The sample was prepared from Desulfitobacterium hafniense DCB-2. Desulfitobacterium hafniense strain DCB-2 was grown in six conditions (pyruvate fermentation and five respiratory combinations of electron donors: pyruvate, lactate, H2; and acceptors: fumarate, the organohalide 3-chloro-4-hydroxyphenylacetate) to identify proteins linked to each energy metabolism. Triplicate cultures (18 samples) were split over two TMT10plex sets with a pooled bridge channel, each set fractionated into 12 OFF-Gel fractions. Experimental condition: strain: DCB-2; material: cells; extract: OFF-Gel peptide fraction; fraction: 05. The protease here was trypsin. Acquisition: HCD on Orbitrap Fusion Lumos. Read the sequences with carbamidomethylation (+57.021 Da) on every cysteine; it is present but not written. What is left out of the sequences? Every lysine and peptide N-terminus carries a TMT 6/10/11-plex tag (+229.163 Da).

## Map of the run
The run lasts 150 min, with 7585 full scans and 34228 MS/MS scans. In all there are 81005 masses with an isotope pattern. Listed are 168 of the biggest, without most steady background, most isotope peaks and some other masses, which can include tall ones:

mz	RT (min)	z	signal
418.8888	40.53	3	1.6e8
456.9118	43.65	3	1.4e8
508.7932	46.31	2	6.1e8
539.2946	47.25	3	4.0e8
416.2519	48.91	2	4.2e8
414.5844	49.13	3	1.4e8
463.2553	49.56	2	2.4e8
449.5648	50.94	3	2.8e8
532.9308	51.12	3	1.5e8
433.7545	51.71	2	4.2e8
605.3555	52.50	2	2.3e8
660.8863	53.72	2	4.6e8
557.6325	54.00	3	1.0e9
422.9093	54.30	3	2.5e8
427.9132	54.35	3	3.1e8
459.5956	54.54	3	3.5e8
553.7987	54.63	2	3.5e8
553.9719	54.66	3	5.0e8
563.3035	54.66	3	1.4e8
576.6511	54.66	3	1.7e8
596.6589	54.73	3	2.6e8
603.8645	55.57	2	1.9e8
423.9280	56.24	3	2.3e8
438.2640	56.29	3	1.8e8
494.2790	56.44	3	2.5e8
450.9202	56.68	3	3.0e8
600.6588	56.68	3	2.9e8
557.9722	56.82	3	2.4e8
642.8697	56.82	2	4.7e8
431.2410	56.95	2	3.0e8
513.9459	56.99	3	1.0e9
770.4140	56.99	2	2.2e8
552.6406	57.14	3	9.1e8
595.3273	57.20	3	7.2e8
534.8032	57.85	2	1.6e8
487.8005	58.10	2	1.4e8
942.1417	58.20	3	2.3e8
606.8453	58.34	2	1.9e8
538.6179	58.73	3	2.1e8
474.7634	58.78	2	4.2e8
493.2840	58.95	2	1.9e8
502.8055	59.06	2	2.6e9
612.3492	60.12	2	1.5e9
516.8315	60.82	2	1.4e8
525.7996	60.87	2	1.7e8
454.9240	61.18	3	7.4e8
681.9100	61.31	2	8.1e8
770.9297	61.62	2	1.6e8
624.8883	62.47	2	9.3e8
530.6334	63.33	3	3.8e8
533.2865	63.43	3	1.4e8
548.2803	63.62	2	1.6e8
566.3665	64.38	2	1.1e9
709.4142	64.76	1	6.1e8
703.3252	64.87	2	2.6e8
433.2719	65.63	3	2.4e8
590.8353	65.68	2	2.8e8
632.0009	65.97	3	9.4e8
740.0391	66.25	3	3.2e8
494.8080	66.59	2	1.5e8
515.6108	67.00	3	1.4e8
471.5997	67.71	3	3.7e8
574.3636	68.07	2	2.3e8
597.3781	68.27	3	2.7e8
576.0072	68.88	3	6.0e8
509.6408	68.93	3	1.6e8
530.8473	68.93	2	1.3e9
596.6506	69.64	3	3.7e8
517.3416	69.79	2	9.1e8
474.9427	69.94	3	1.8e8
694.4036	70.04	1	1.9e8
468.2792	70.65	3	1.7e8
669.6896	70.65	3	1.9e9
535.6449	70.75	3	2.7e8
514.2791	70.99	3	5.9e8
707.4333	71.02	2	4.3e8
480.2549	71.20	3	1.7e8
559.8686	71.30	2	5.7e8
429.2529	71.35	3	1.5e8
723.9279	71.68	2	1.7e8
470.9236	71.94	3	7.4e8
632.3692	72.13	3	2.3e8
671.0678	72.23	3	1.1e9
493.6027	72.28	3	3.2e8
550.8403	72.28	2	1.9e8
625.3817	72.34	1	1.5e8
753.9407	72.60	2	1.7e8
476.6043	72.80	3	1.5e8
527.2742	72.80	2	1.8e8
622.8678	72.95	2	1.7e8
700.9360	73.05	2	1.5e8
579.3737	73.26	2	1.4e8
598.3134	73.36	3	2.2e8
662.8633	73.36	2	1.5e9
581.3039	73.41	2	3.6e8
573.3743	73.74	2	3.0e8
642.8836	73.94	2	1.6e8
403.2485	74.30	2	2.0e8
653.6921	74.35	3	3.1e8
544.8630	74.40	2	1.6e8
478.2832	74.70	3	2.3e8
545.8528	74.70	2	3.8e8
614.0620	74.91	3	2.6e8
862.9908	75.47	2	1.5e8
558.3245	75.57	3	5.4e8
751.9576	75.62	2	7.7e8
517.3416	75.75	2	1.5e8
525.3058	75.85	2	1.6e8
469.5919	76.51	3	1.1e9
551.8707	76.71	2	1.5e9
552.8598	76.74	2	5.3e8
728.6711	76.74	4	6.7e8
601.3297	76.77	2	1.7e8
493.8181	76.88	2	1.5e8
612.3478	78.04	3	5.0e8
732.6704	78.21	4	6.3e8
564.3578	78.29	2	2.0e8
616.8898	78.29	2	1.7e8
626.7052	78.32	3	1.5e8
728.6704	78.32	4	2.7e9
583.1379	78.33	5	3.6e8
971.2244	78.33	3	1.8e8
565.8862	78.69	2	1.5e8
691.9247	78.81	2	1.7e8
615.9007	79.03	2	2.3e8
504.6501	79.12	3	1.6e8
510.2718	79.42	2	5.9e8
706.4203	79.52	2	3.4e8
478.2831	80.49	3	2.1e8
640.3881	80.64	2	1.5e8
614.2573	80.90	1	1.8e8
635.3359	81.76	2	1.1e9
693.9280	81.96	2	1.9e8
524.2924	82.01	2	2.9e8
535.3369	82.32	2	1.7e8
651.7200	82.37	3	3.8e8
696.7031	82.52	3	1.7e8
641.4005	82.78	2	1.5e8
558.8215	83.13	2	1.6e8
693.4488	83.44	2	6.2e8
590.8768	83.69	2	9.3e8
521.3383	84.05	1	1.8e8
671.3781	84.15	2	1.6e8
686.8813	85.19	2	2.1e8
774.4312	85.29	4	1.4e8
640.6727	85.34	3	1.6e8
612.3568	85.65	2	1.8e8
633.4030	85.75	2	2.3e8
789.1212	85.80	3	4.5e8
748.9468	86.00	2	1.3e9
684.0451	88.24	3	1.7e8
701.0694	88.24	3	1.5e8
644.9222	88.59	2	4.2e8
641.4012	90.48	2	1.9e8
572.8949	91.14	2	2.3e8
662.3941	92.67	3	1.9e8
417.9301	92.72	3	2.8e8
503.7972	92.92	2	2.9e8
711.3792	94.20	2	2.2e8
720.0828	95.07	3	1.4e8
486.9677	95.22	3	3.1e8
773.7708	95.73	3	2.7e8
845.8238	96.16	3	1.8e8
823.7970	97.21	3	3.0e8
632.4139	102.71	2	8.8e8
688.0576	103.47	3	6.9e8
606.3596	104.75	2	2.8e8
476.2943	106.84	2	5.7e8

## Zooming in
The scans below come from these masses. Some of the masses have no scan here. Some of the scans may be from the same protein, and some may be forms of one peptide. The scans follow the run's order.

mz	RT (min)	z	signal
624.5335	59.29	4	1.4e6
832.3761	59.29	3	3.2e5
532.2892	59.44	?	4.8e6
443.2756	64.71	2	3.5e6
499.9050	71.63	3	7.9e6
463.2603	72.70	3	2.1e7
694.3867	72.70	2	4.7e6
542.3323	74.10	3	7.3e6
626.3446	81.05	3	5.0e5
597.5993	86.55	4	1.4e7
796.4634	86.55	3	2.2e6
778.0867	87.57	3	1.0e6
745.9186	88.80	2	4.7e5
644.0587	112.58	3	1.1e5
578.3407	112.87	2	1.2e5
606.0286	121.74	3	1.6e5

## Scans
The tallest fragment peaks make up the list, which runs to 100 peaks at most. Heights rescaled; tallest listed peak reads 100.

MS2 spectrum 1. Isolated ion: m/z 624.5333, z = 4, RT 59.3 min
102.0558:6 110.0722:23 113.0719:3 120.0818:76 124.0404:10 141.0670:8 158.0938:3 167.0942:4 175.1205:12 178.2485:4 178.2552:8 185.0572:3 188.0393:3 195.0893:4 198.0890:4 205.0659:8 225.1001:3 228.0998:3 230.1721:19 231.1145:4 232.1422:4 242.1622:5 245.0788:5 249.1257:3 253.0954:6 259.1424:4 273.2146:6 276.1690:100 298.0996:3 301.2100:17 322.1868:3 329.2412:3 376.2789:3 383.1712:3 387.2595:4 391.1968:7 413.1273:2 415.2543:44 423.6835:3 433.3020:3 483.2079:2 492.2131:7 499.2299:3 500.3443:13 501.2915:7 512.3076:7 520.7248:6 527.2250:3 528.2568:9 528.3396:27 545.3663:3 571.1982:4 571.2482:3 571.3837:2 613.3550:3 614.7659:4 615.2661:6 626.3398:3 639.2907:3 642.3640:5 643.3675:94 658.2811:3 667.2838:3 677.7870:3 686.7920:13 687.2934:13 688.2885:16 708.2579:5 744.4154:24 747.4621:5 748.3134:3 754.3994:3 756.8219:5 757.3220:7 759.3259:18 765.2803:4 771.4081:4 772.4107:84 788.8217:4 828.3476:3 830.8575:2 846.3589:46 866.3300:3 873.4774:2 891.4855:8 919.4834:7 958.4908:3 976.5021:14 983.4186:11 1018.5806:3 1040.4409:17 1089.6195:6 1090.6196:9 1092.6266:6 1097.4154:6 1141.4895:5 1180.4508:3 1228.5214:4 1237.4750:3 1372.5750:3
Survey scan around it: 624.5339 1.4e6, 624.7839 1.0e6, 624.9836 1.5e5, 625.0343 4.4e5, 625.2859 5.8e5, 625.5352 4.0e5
Peaks accounted for:
175.1205 → y1 +R
276.1690 → y2 +T
391.1968 → y3 +D
528.2568 → y4 +H
688.2885 → y5 +C
759.3259 → y6 +A
846.3589 → y7 +S
423.6835 → y7++
983.4186 → y8 +H
492.2131 → y8++
1040.4409 → y9 +G
520.7248 → y9++
1141.4895 → y10 +T
571.2482 → y10++
1228.5214 → y11 +S
614.7659 → y11++
658.2811 → y12++ +S
1372.5750 → y13 +G
686.7920 → y13++
788.8217 → y15++ +GM[Oxidation]
301.2100 → b1 +A
415.2543 → b2 +N
528.3396 → b3 +L
643.3675 → b4 +D
772.4107 → b5 +E
919.4834 → b6 +F
976.5021 → b7 +G
158.0938 → y1-NH3
259.1424 → y2-NH3
828.3476 → y7-H2O
483.2079 → y8-H2O++
677.7870 → y13-H2O++
756.8219 → y15-CH4SO++
626.3398 → b4-NH3
754.3994 → b5-H2O
958.4908 → b7-H2O
273.2146 → a1
387.2595 → a2
500.3443 → a3
744.4154 → a5
891.4855 → a6
167.0942 → int GH-CO
195.0893 → int GH
205.0659 → int GM[Oxidation]
225.1001 → int HS
245.0788 → int DE
253.0954 → int HD
298.0996 → int CH
383.1712 → int STGH
413.1273 → int CHD
102.0558 → E immonium
110.0722 → H immonium
120.0818 → F immonium
230.1721 → whole tag
687.2934 → y13++ 13C
757.3220 → y15-CH4SO++ 13C
First choice: ANLDEFGM[Oxidation]GSSTGHSACHDTR (confidence 99%)
Source protein: Glutamyl-tRNA(Gln) amidotransferase subunit A (gatA, B8FXM3)

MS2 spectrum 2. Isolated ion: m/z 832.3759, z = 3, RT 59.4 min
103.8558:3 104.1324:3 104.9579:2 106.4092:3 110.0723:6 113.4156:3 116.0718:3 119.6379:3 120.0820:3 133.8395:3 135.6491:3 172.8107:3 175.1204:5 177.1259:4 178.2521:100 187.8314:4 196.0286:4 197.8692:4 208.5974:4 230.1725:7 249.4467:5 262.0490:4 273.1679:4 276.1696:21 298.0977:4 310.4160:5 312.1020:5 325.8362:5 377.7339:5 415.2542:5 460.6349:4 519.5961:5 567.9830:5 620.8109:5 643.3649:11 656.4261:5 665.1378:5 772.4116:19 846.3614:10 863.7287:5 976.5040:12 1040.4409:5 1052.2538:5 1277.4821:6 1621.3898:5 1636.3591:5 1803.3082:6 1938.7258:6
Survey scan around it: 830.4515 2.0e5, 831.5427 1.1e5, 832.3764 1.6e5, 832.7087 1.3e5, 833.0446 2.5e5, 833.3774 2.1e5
The same neutral mass as scan 1, in a different charge state and at about the same time. The peaks in common include scan 1's b2, b4, b5, b7, y1, y2, y7 and y9.
Peaks accounted for:
175.1204 → y1 +R
276.1696 → y2 +T
846.3614 → y7
1040.4409 → y9 +GH
415.2542 → b2 +AN
643.3649 → b4 +LD
772.4116 → b5 +E
976.5040 → b7 +FG
110.0723 → H immonium
120.0820 → F immonium
230.1725 → whole tag
First choice: ANLDEFGM[Oxidation]GSSTGHSACHDTR (confidence 90%)
Source protein: Glutamyl-tRNA(Gln) amidotransferase subunit A (gatA, B8FXM3)

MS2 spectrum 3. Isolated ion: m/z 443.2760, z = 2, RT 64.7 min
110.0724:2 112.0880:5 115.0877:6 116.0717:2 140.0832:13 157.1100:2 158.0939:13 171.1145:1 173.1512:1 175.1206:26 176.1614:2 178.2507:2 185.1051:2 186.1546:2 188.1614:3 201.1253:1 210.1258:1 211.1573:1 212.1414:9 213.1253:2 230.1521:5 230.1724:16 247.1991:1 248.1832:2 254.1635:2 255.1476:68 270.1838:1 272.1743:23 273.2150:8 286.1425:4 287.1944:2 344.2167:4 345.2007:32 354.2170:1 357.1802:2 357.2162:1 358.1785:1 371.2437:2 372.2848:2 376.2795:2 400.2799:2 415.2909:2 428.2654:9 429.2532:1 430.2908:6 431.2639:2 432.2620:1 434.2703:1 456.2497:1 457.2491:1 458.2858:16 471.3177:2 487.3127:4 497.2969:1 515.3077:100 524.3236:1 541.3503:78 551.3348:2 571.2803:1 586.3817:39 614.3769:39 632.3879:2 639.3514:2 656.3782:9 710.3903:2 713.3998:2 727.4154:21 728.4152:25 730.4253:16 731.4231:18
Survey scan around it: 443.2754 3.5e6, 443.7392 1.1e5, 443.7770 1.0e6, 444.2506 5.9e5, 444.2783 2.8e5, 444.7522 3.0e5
Peaks accounted for: none made
First choice: no confident match

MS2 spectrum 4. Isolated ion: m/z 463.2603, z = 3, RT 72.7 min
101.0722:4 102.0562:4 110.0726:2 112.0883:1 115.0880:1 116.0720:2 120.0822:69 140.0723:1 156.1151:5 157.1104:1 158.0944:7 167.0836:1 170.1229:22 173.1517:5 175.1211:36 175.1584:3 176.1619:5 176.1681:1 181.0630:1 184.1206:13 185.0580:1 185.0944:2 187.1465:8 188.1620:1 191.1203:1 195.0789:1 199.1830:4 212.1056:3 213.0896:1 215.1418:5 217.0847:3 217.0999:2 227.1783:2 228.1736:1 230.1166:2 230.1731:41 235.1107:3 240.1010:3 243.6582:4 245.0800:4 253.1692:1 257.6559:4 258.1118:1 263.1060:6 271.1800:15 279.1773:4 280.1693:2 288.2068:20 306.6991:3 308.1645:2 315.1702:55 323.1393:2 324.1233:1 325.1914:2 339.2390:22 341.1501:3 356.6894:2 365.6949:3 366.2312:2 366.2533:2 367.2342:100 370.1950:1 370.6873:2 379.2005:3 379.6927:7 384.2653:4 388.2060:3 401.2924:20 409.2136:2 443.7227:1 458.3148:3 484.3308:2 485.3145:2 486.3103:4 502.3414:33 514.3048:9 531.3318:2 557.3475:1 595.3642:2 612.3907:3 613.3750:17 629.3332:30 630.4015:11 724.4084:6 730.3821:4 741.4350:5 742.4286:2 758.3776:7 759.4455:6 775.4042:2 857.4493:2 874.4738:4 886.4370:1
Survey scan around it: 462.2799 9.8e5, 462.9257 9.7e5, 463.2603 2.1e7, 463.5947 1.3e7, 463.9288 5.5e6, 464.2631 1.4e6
Peaks accounted for:
175.1211 → y1 +R
288.2068 → y2 +L
401.2924 → y3 +L
502.3414 → y4 +T
630.4015 → y5 +Q
759.4455 → y6 +E
874.4738 → y7 +D
367.2342 → b1 +H
184.1206 → b1++
514.3048 → b2 +F
257.6559 → b2++
629.3332 → b3 +D
315.1702 → b3++
758.3776 → b4 +E
379.6927 → b4++
886.4370 → b5 +Q
443.7227 → b5++
157.1104 → y1-H2O
158.0944 → y1-NH3
271.1800 → y2-NH3
384.2653 → y3-NH3
484.3308 → y4-H2O
485.3145 → y4-NH3
612.3907 → y5-H2O
613.3750 → y5-NH3
306.6991 → y5-H2O++
741.4350 → y6-H2O
857.4493 → y7-NH3
370.6873 → b4-H2O++
339.2390 → a1
486.3103 → a2
730.3821 → a4
187.1465 → int TL-CO
199.1830 → int LL-CO
212.1056 → int QT-H2O
215.1418 → int TL
217.0847 → int DE-CO
227.1783 → int LL
230.1166 → int QT
235.1107 → int FD-CO
240.1010 → int EQ-H2O
245.0800 → int DE
258.1118 → int EQ
263.1060 → int FD
101.0722 → Q immonium
102.0562 → E immonium
110.0726 → H immonium
112.0883 → R-NH3 immonium
120.0822 → F immonium
230.1731 → whole tag
First choice: HFDEQTLLR (confidence 99%)
Source protein: Glutamyl-tRNA(Gln) amidotransferase subunit A (gatA, B8FXM3)

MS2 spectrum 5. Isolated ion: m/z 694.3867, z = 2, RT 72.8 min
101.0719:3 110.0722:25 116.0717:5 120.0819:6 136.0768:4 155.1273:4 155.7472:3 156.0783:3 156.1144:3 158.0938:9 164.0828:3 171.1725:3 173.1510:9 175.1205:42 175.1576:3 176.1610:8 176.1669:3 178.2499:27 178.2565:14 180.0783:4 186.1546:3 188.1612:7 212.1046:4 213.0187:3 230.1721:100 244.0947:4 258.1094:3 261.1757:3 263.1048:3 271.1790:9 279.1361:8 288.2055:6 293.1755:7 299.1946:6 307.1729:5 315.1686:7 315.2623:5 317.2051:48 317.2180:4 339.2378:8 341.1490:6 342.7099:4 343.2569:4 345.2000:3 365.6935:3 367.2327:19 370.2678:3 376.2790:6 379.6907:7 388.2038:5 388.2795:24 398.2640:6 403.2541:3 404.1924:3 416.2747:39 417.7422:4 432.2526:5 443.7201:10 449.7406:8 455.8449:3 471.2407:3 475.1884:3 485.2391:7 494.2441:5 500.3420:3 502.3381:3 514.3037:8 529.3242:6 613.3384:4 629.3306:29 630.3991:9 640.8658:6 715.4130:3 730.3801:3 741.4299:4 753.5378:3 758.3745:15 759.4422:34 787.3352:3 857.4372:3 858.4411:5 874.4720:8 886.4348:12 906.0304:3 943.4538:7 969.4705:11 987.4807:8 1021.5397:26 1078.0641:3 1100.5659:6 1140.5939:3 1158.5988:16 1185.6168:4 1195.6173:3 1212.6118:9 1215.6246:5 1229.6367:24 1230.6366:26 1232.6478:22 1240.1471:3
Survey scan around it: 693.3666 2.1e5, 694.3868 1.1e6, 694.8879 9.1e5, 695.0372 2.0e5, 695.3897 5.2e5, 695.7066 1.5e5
Same neutral mass as scan 4, in a different charge state and at about the same time. The peaks in common include scan 4's b5, b5++, y1, y2, y4, y5, y6 and y7.
Peaks accounted for:
175.1205 → y1 +R
288.2055 → y2 +L
502.3381 → y4 +TL
630.3991 → y5 +Q
759.4422 → y6 +E
874.4720 → y7 +D
1021.5397 → y8 +F
367.2327 → b1 +H
514.3037 → b2 +F
629.3306 → b3 +D
758.3745 → b4 +E
379.6907 → b4++
886.4348 → b5 +Q
443.7201 → b5++
987.4807 → b6 +T
494.2441 → b6++
1100.5659 → b7 +L
158.0938 → y1-NH3
271.1790 → y2-NH3
741.4299 → y6-H2O
857.4372 → y7-NH3
969.4705 → b6-H2O
485.2391 → b6-H2O++
339.2378 → a1
730.3801 → a4
858.4411 → a5
101.0719 → Q immonium
110.0722 → H immonium
120.0819 → F immonium
230.1721 → whole tag
First choice: HFDEQTLLR (confidence 99%)
Source protein: Glutamyl-tRNA(Gln) amidotransferase subunit A (gatA, B8FXM3)

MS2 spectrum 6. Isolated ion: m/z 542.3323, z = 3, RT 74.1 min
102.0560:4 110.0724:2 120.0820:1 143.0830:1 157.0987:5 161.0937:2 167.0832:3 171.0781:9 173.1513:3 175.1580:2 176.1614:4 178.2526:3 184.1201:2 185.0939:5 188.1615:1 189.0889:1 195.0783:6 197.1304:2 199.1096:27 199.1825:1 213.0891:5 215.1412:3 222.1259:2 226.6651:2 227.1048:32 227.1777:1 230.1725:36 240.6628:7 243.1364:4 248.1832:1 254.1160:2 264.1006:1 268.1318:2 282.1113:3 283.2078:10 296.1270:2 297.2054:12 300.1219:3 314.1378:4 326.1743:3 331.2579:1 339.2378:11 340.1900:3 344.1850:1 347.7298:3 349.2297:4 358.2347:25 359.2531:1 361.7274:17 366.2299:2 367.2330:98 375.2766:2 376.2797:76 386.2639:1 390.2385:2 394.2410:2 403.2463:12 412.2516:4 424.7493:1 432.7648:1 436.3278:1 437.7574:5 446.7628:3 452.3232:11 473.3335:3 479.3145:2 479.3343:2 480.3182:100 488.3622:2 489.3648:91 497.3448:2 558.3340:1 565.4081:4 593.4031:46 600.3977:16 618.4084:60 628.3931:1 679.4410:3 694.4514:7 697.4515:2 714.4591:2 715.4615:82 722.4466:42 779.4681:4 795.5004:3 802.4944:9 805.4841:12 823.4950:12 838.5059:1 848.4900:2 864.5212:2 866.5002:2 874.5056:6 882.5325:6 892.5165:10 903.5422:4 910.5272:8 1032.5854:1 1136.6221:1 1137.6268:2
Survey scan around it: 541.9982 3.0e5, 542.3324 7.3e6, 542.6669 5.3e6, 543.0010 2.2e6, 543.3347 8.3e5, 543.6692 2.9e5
Peaks accounted for:
376.2797 → y1 +K
489.3648 → y2 +I
618.4084 → y3 +E
715.4615 → y4 +P
358.2347 → y4++
802.4944 → y5 +S
903.5422 → y6 +T
1032.5854 → y7 +E
367.2330 → b1 +H
184.1201 → b1++
480.3182 → b2 +I
240.6628 → b2++
593.4031 → b3 +L
297.2054 → b3++
722.4466 → b4 +E
361.7274 → b4++
823.4950 → b5 +T
412.2516 → b5++
910.5272 → b6 +S
1136.6221 → b8 +PE
359.2531 → y1-NH3
600.3977 → y3-H2O
697.4515 → y4-H2O
349.2297 → y4-H2O++
805.4841 → b5-H2O
403.2463 → b5-H2O++
892.5165 → b6-H2O
446.7628 → b6-H2O++
339.2378 → a1
452.3232 → a2
565.4081 → a3
694.4514 → a4
795.5004 → a5
882.5325 → a6
157.0987 → int SP-CO
161.0937 → int TS-CO
167.0832 → int SP-H2O
171.0781 → int TS-H2O
185.0939 → int SP
189.0889 → int TS
199.1096 → int PE-CO
199.1825 → int IL-CO
215.1412 → int LE-CO
227.1048 → int PE
227.1777 → int IL
243.1364 → int LE
296.1270 → int SPE-H2O
314.1378 → int SPE
326.1743 → int LET-H2O
340.1900 → int PEI
344.1850 → int LET
102.0560 → E immonium
110.0724 → H immonium
230.1725 → whole tag
1137.6268 → b8 13C
First choice: HILETSPEIK (confidence 99%)
Source protein: ATP-dependent helicase/nuclease subunit A (addA, B8FXD7)

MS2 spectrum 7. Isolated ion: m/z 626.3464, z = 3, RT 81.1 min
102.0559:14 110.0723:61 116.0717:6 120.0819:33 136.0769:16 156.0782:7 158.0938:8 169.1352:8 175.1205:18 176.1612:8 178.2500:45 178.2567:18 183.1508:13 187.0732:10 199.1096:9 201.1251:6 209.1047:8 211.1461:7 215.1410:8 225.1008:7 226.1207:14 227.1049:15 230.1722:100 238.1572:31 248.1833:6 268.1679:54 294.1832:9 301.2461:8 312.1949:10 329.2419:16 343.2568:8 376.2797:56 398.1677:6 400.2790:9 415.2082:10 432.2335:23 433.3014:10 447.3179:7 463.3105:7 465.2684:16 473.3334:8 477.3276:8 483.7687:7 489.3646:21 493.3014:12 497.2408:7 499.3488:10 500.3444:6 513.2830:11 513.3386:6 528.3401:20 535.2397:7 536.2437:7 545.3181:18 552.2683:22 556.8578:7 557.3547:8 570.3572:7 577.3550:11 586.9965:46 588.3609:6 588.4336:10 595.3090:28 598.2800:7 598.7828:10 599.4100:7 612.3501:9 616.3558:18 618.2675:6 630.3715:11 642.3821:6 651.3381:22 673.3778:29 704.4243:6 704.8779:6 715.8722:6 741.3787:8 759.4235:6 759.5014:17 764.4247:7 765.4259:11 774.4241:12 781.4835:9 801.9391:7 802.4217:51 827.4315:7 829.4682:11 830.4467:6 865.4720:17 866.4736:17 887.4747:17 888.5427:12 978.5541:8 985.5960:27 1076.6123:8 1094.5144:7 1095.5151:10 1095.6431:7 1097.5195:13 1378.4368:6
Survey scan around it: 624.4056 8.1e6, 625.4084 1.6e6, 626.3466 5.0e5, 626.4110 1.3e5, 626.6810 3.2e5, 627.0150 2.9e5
Peaks accounted for:
175.1205 → y1 +R
415.2082 → y3 +SH[Oxidation]
552.2683 → y4 +H
651.3381 → y5 +V
764.4247 → y6 +L
865.4720 → y7 +T
978.5541 → y8 +L
432.2335 → b2 +SD
545.3181 → b3 +L
616.3558 → b4 +A
673.3778 → b5 +G
802.4217 → b6 +E
158.0938 → y1-NH3
156.0782 → y2-NH3++
535.2397 → y4-NH3
588.3609 → a4
774.4241 → a6
294.1832 → int PLT-H2O
312.1949 → int PLT
102.0559 → E immonium
110.0723 → H immonium
230.1722 → whole tag
866.4736 → y7 13C
First choice: SDLAGEPLTLVHSH[Oxidation]R (confidence 70%)
Source protein: Glutamyl-tRNA(Gln) amidotransferase subunit A (gatA, B8FXM3), if the peptide is right

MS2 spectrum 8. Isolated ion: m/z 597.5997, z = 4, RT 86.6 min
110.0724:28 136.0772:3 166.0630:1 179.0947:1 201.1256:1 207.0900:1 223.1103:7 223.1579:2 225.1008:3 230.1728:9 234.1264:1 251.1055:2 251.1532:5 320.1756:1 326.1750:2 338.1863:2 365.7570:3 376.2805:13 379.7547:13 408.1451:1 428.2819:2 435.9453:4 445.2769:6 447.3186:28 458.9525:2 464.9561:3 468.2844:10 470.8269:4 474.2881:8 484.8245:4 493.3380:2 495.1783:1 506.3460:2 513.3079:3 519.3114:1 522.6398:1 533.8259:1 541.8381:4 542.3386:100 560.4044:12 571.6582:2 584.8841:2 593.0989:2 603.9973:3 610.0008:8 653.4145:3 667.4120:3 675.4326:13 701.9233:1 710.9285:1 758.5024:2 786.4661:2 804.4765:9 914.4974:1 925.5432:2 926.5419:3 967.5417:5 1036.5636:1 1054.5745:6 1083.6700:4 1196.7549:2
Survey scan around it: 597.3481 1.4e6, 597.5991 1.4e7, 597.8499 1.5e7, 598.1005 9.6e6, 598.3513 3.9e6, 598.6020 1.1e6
Peaks accounted for:
376.2805 → y1 +K
447.3186 → y2 +A
560.4044 → y3 +I
675.4326 → y4 +D
804.4765 → y5 +E
967.5417 → y6 +Y
1054.5745 → y7 +S
758.5024 → b3 +KGN
379.7547 → b3++
428.2819 → b4++ +P
484.8245 → b5++ +L
1083.6700 → b6 +D
542.3386 → b6++
1196.7549 → b7 +L
667.4120 → b8++ +H
445.2769 → b8+++
710.9285 → b9++ +S
474.2881 → b9+++
571.6582 → b11+++ +YE
914.4974 → b12++ +D
610.0008 → b12+++
786.4661 → y5-H2O
1036.5636 → y7-H2O
533.8259 → b6-NH3++
701.9233 → b9-H2O++
593.0989 → precursor-H2O++++
207.0900 → int HS-H2O
223.1103 → int SY-CO
223.1579 → int LH-CO
225.1008 → int HS
251.1055 → int SY
251.1532 → int LH
320.1756 → int LHS-H2O
326.1750 → int PLD
338.1863 → int LHS
408.1451 → int YED
495.1783 → int SYED
110.0724 → H immonium
136.0772 → Y immonium
230.1728 → whole tag
First choice: KGNPLDLHSYEDIAK (confidence 99%)
Source protein: Ectoine/hydroxyectoine ABC transporter solute-binding protein (Dhaf_0746, B8FW24)

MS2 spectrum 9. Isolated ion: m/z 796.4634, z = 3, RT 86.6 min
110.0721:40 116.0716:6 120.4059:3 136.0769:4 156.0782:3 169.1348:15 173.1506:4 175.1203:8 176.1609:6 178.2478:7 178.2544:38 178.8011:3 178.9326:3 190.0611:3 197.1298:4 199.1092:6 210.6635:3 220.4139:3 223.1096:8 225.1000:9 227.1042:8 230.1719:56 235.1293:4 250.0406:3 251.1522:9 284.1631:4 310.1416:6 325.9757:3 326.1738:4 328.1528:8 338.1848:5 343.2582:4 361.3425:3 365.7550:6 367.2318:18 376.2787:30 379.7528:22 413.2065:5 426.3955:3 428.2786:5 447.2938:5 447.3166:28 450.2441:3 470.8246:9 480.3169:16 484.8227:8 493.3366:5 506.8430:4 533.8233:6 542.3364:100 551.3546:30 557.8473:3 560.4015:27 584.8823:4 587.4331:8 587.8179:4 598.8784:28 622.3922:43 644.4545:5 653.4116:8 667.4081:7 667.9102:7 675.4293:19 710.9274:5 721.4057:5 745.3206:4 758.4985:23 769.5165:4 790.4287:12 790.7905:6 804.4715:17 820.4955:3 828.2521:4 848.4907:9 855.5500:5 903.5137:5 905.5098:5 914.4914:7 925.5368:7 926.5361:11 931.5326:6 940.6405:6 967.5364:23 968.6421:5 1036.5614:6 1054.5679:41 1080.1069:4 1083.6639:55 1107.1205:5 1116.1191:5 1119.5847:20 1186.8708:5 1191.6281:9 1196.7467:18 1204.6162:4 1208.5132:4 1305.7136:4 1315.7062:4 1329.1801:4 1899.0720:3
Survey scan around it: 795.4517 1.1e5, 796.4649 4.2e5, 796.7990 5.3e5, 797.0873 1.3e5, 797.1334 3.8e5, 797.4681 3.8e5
Same neutral mass as scan 8, in a different charge state and at about the same time. Recurring here: scan 8's b12++, y1, y2, y3, y4, y5, y6 and y7.
Peaks accounted for:
376.2787 → y1 +K
447.3166 → y2 +A
560.4015 → y3 +I
675.4293 → y4 +D
804.4715 → y5 +E
967.5364 → y6 +Y
1054.5679 → y7 +S
1191.6281 → y8 +H
587.4331 → b1 +K
644.4545 → b2 +G
758.4985 → b3 +N
379.7528 → b3++
855.5500 → b4 +P
428.2786 → b4++
968.6421 → b5 +L
484.8227 → b5++
1083.6639 → b6 +D
542.3364 → b6++
1196.7467 → b7 +L
598.8784 → b7++
667.4081 → b8++ +H
710.9274 → b9++ +S
914.4914 → b12++ +YED
1036.5614 → y7-H2O
533.8233 → b6-NH3++
940.6405 → a5
790.7905 → precursor-NH3+++
225.1000 → int HS
251.1522 → int LH
326.1738 → int PLD
338.1848 → int LHS
110.0721 → H immonium
136.0769 → Y immonium
230.1719 → whole tag
667.9102 → b8++ 13C
First choice: KGNPLDLHSYEDIAK (confidence 99%)
Source protein: Ectoine/hydroxyectoine ABC transporter solute-binding protein (Dhaf_0746, B8FW24)

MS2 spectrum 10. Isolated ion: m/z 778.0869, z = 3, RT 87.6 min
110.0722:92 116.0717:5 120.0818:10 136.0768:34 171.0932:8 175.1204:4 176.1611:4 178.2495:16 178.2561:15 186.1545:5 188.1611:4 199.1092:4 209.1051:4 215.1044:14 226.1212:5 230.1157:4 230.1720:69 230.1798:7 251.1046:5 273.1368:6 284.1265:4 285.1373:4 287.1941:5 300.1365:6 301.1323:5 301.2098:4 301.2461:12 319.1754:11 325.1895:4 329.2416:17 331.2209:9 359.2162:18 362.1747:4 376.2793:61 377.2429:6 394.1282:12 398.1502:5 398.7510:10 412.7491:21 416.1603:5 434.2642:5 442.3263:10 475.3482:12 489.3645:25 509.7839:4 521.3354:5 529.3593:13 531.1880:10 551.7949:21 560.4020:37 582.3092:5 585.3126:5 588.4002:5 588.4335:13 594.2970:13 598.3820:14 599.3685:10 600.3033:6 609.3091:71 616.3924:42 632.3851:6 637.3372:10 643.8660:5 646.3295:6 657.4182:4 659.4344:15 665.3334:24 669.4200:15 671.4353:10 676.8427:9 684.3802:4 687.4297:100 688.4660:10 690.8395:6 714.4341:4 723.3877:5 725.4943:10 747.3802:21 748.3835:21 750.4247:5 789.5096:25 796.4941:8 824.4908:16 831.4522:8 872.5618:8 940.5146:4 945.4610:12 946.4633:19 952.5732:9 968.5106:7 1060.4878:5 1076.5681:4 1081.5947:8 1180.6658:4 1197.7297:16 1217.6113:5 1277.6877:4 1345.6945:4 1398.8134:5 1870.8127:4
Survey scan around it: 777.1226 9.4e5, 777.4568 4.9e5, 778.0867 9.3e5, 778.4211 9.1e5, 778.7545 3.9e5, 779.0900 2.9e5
Peaks accounted for:
376.2793 → y1 +K
489.3645 → y2 +L
560.4020 → y3 +A
688.4660 → y4 +Q
789.5096 → y5 +T
952.5732 → y6 +Y
1345.6945 → y9 +DDY
329.2416 → b1 +V
442.3263 → b2 +L
529.3593 → b3 +S
616.3924 → b4 +S
687.4297 → b5 +A
824.4908 → b6 +H
412.7491 → b6++
551.7949 → b8++ +YD
1217.6113 → b9 +D
609.3091 → b9++
690.8395 → b10++ +Y
671.4353 → y4-NH3
598.3820 → b4-H2O
669.4200 → b5-H2O
600.3033 → b9-H2O++
301.2461 → a1
588.4002 → a4
659.4344 → a5
796.4941 → a6
209.1051 → int AH
230.1157 → int TQ
273.1368 → int HY-CO
301.1323 → int HY
394.1282 → int YDD
416.1603 → int HYD
531.1880 → int HYDD
110.0722 → H immonium
136.0768 → Y immonium
230.1720 → whole tag
First choice: VLSSAHYDDYYTQALK (confidence 99%)
Source protein: Glutamyl-tRNA(Gln) amidotransferase subunit A (gatA, B8FXM3)

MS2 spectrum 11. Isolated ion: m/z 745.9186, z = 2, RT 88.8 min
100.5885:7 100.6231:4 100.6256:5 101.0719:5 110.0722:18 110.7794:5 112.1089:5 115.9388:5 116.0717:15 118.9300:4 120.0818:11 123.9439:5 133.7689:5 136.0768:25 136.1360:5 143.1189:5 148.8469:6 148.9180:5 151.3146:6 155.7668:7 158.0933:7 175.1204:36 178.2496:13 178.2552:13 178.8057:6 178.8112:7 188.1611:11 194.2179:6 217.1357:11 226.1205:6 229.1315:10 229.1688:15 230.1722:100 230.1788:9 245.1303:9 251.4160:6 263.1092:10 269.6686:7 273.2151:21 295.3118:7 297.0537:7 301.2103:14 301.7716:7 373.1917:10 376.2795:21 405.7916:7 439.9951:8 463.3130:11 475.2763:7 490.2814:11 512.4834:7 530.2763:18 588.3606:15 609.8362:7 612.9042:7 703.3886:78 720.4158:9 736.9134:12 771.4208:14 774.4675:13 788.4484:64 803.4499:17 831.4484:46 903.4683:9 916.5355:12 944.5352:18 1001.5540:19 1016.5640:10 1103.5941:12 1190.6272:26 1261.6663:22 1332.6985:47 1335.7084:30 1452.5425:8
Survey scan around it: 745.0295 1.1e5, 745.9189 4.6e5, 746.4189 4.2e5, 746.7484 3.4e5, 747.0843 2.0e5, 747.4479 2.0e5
Peaks accounted for:
175.1204 → y1 +R
490.2814 → y4 +PFA
788.4484 → y7 +QIG
903.4683 → y8 +D
1016.5640 → y9 +L
1103.5941 → y10 +S
1190.6272 → y11 +S
301.2103 → b1 +A
475.2763 → b3 +SS
588.3606 → b4 +L
703.3886 → b5 +D
831.4484 → b6 +Q
944.5352 → b7 +I
1001.5540 → b8 +G
158.0933 → y1-NH3
229.1315 → y2-NH3
530.2763 → y5-NH3
771.4208 → y7-NH3
273.2151 → a1
803.4499 → a6
916.5355 → a7
736.9134 → precursor-H2O++
217.1357 → int PF-CO
245.1303 → int PF
373.1917 → int GPFA
101.0719 → Q immonium
120.0818 → F immonium
230.1722 → whole tag
First choice: ASSLDQIGPFAR (confidence 99%)
Source protein: Glutamyl-tRNA(Gln) amidotransferase subunit A (gatA, B8FXM3)

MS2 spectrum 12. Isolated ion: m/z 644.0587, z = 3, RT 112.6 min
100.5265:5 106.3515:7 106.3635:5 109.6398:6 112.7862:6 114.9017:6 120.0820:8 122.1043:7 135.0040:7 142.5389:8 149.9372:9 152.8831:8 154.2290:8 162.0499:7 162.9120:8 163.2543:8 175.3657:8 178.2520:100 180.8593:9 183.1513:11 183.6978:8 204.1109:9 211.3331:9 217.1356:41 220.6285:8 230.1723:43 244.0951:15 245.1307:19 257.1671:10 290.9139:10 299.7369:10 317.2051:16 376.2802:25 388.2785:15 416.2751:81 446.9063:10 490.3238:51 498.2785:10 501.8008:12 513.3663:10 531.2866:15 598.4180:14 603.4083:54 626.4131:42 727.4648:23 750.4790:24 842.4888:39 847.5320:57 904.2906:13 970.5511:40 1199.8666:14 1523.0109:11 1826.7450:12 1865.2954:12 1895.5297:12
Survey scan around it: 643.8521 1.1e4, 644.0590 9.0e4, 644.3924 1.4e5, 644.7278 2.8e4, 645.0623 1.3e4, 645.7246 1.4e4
Peaks accounted for:
376.2802 → y1 +K
490.3238 → y2 +N
603.4083 → y3 +L
750.4790 → y4 +F
847.5320 → y5 +P
317.2051 → b1 +S
416.2751 → b2 +V
626.4131 → b4 +PL
727.4648 → b5 +T
842.4888 → b6 +D
970.5511 → b7 +Q
388.2785 → a2
598.4180 → a4
217.1356 → int PF-CO
244.0951 → int DQ
245.1307 → int PF
120.0820 → F immonium
230.1723 → whole tag
First choice: SVPLTDQLPFLNK (confidence 99%)
Source protein: ATP-dependent helicase/nuclease subunit A (addA, B8FXD7)

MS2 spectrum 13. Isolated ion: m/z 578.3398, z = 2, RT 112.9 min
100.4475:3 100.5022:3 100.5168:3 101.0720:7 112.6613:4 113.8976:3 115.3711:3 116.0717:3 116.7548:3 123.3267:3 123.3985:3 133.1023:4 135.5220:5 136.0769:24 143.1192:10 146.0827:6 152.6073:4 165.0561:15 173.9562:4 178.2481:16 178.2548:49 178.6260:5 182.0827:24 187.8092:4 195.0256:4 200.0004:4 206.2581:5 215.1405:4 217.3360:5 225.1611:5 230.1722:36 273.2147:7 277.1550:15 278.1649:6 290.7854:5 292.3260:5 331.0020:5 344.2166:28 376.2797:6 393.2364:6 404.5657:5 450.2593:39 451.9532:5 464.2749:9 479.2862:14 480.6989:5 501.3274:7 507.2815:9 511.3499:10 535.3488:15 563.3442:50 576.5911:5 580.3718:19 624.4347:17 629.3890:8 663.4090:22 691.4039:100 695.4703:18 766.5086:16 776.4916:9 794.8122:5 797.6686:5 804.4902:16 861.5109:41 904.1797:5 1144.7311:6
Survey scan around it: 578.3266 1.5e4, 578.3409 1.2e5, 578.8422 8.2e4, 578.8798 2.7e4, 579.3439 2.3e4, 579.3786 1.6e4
Peaks accounted for:
182.0827 → y1 +Y
393.2364 → b1 +Y
450.2593 → b2 +G
563.3442 → b3 +L
691.4039 → b4 +Q
804.4902 → b5 +L
861.5109 → b6 +G
277.1550 → y2-H2O
535.3488 → a3
663.4090 → a4
776.4916 → a5
101.0720 → Q immonium
136.0769 → Y immonium
230.1722 → whole tag
First choice: YGLQLGLY (confidence 99%)
Source protein: ATP-dependent helicase/nuclease subunit A (addA, B8FXD7)

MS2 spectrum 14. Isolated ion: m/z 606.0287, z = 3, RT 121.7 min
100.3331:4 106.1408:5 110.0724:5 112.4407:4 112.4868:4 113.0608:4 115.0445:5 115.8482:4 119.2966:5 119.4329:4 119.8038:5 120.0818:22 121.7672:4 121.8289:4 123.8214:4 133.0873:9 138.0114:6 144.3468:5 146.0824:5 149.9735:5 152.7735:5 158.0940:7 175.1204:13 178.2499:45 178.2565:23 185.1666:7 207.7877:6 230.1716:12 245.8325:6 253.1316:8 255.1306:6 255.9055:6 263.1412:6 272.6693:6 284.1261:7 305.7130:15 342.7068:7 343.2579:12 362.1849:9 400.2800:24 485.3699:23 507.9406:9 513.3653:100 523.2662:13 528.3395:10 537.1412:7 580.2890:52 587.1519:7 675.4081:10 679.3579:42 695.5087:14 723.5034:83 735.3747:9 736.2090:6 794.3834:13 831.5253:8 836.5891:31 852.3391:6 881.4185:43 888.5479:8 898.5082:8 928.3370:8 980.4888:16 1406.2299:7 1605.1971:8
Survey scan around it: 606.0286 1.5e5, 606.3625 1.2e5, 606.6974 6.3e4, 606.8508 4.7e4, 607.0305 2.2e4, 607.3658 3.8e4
Peaks accounted for:
175.1204 → y1 +R
523.2662 → y5
580.2890 → y6 +G
679.3579 → y7 +V
794.3834 → y8 +D
881.4185 → y9 +S
980.4888 → y10 +V
343.2579 → b1 +L
400.2800 → b2 +G
513.3653 → b3 +I
723.5034 → b5 +PL
836.5891 → b6 +L
158.0940 → y1-NH3
362.1849 → y3-NH3
253.1316 → y5-H2O++
485.3699 → a3
695.5087 → a5
120.0818 → F immonium
230.1716 → whole tag
First choice: LGIPLLVSDVGGSFGR (confidence 99%)
Source protein: Probable chemoreceptor glutamine deamidase CheD (cheD, B8FTP6)

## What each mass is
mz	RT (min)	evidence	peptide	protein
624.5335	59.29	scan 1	ANLDEFGM[Oxidation]GSSTGHSACHDTR	gatA
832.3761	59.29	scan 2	ANLDEFGM[Oxidation]GSSTGHSACHDTR	gatA
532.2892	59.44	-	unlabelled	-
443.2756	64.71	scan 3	unlabelled	-
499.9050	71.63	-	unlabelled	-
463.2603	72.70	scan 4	HFDEQTLLR	gatA
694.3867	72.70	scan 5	HFDEQTLLR	gatA
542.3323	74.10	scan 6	HILETSPEIK	addA
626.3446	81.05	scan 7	SDLAGEPLTLVHSH[Oxidation]R (uncertain)	gatA, if the peptide is right
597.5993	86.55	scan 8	KGNPLDLHSYEDIAK	Ectoine/hydroxyectoine ABC transporter solute-binding protein (B8FW24)
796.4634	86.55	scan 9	KGNPLDLHSYEDIAK	Ectoine/hydroxyectoine ABC transporter solute-binding protein (B8FW24)
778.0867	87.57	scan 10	VLSSAHYDDYYTQALK	gatA
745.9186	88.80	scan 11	ASSLDQIGPFAR	gatA
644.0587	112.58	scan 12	SVPLTDQLPFLNK	addA
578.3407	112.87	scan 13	YGLQLGLY	addA
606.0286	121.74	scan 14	LGIPLLVSDVGGSFGR	cheD

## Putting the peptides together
- Scans 1, 2, 4, 5, 10 and 11: 4 peptides of Glutamyl-tRNA(Gln) amidotransferase subunit A (gatA, B8FXM3). These scans cover residues 122-142, 207-218, 367-382 and 461-469 of its 491 residues. Scan 7 may belong here too.
- Scans 6, 12 and 13: 3 peptides of ATP-dependent helicase/nuclease subunit A (addA, B8FXD7). These scans cover residues 334-346, 767-776 and 1342-1349 of its 1392 residues.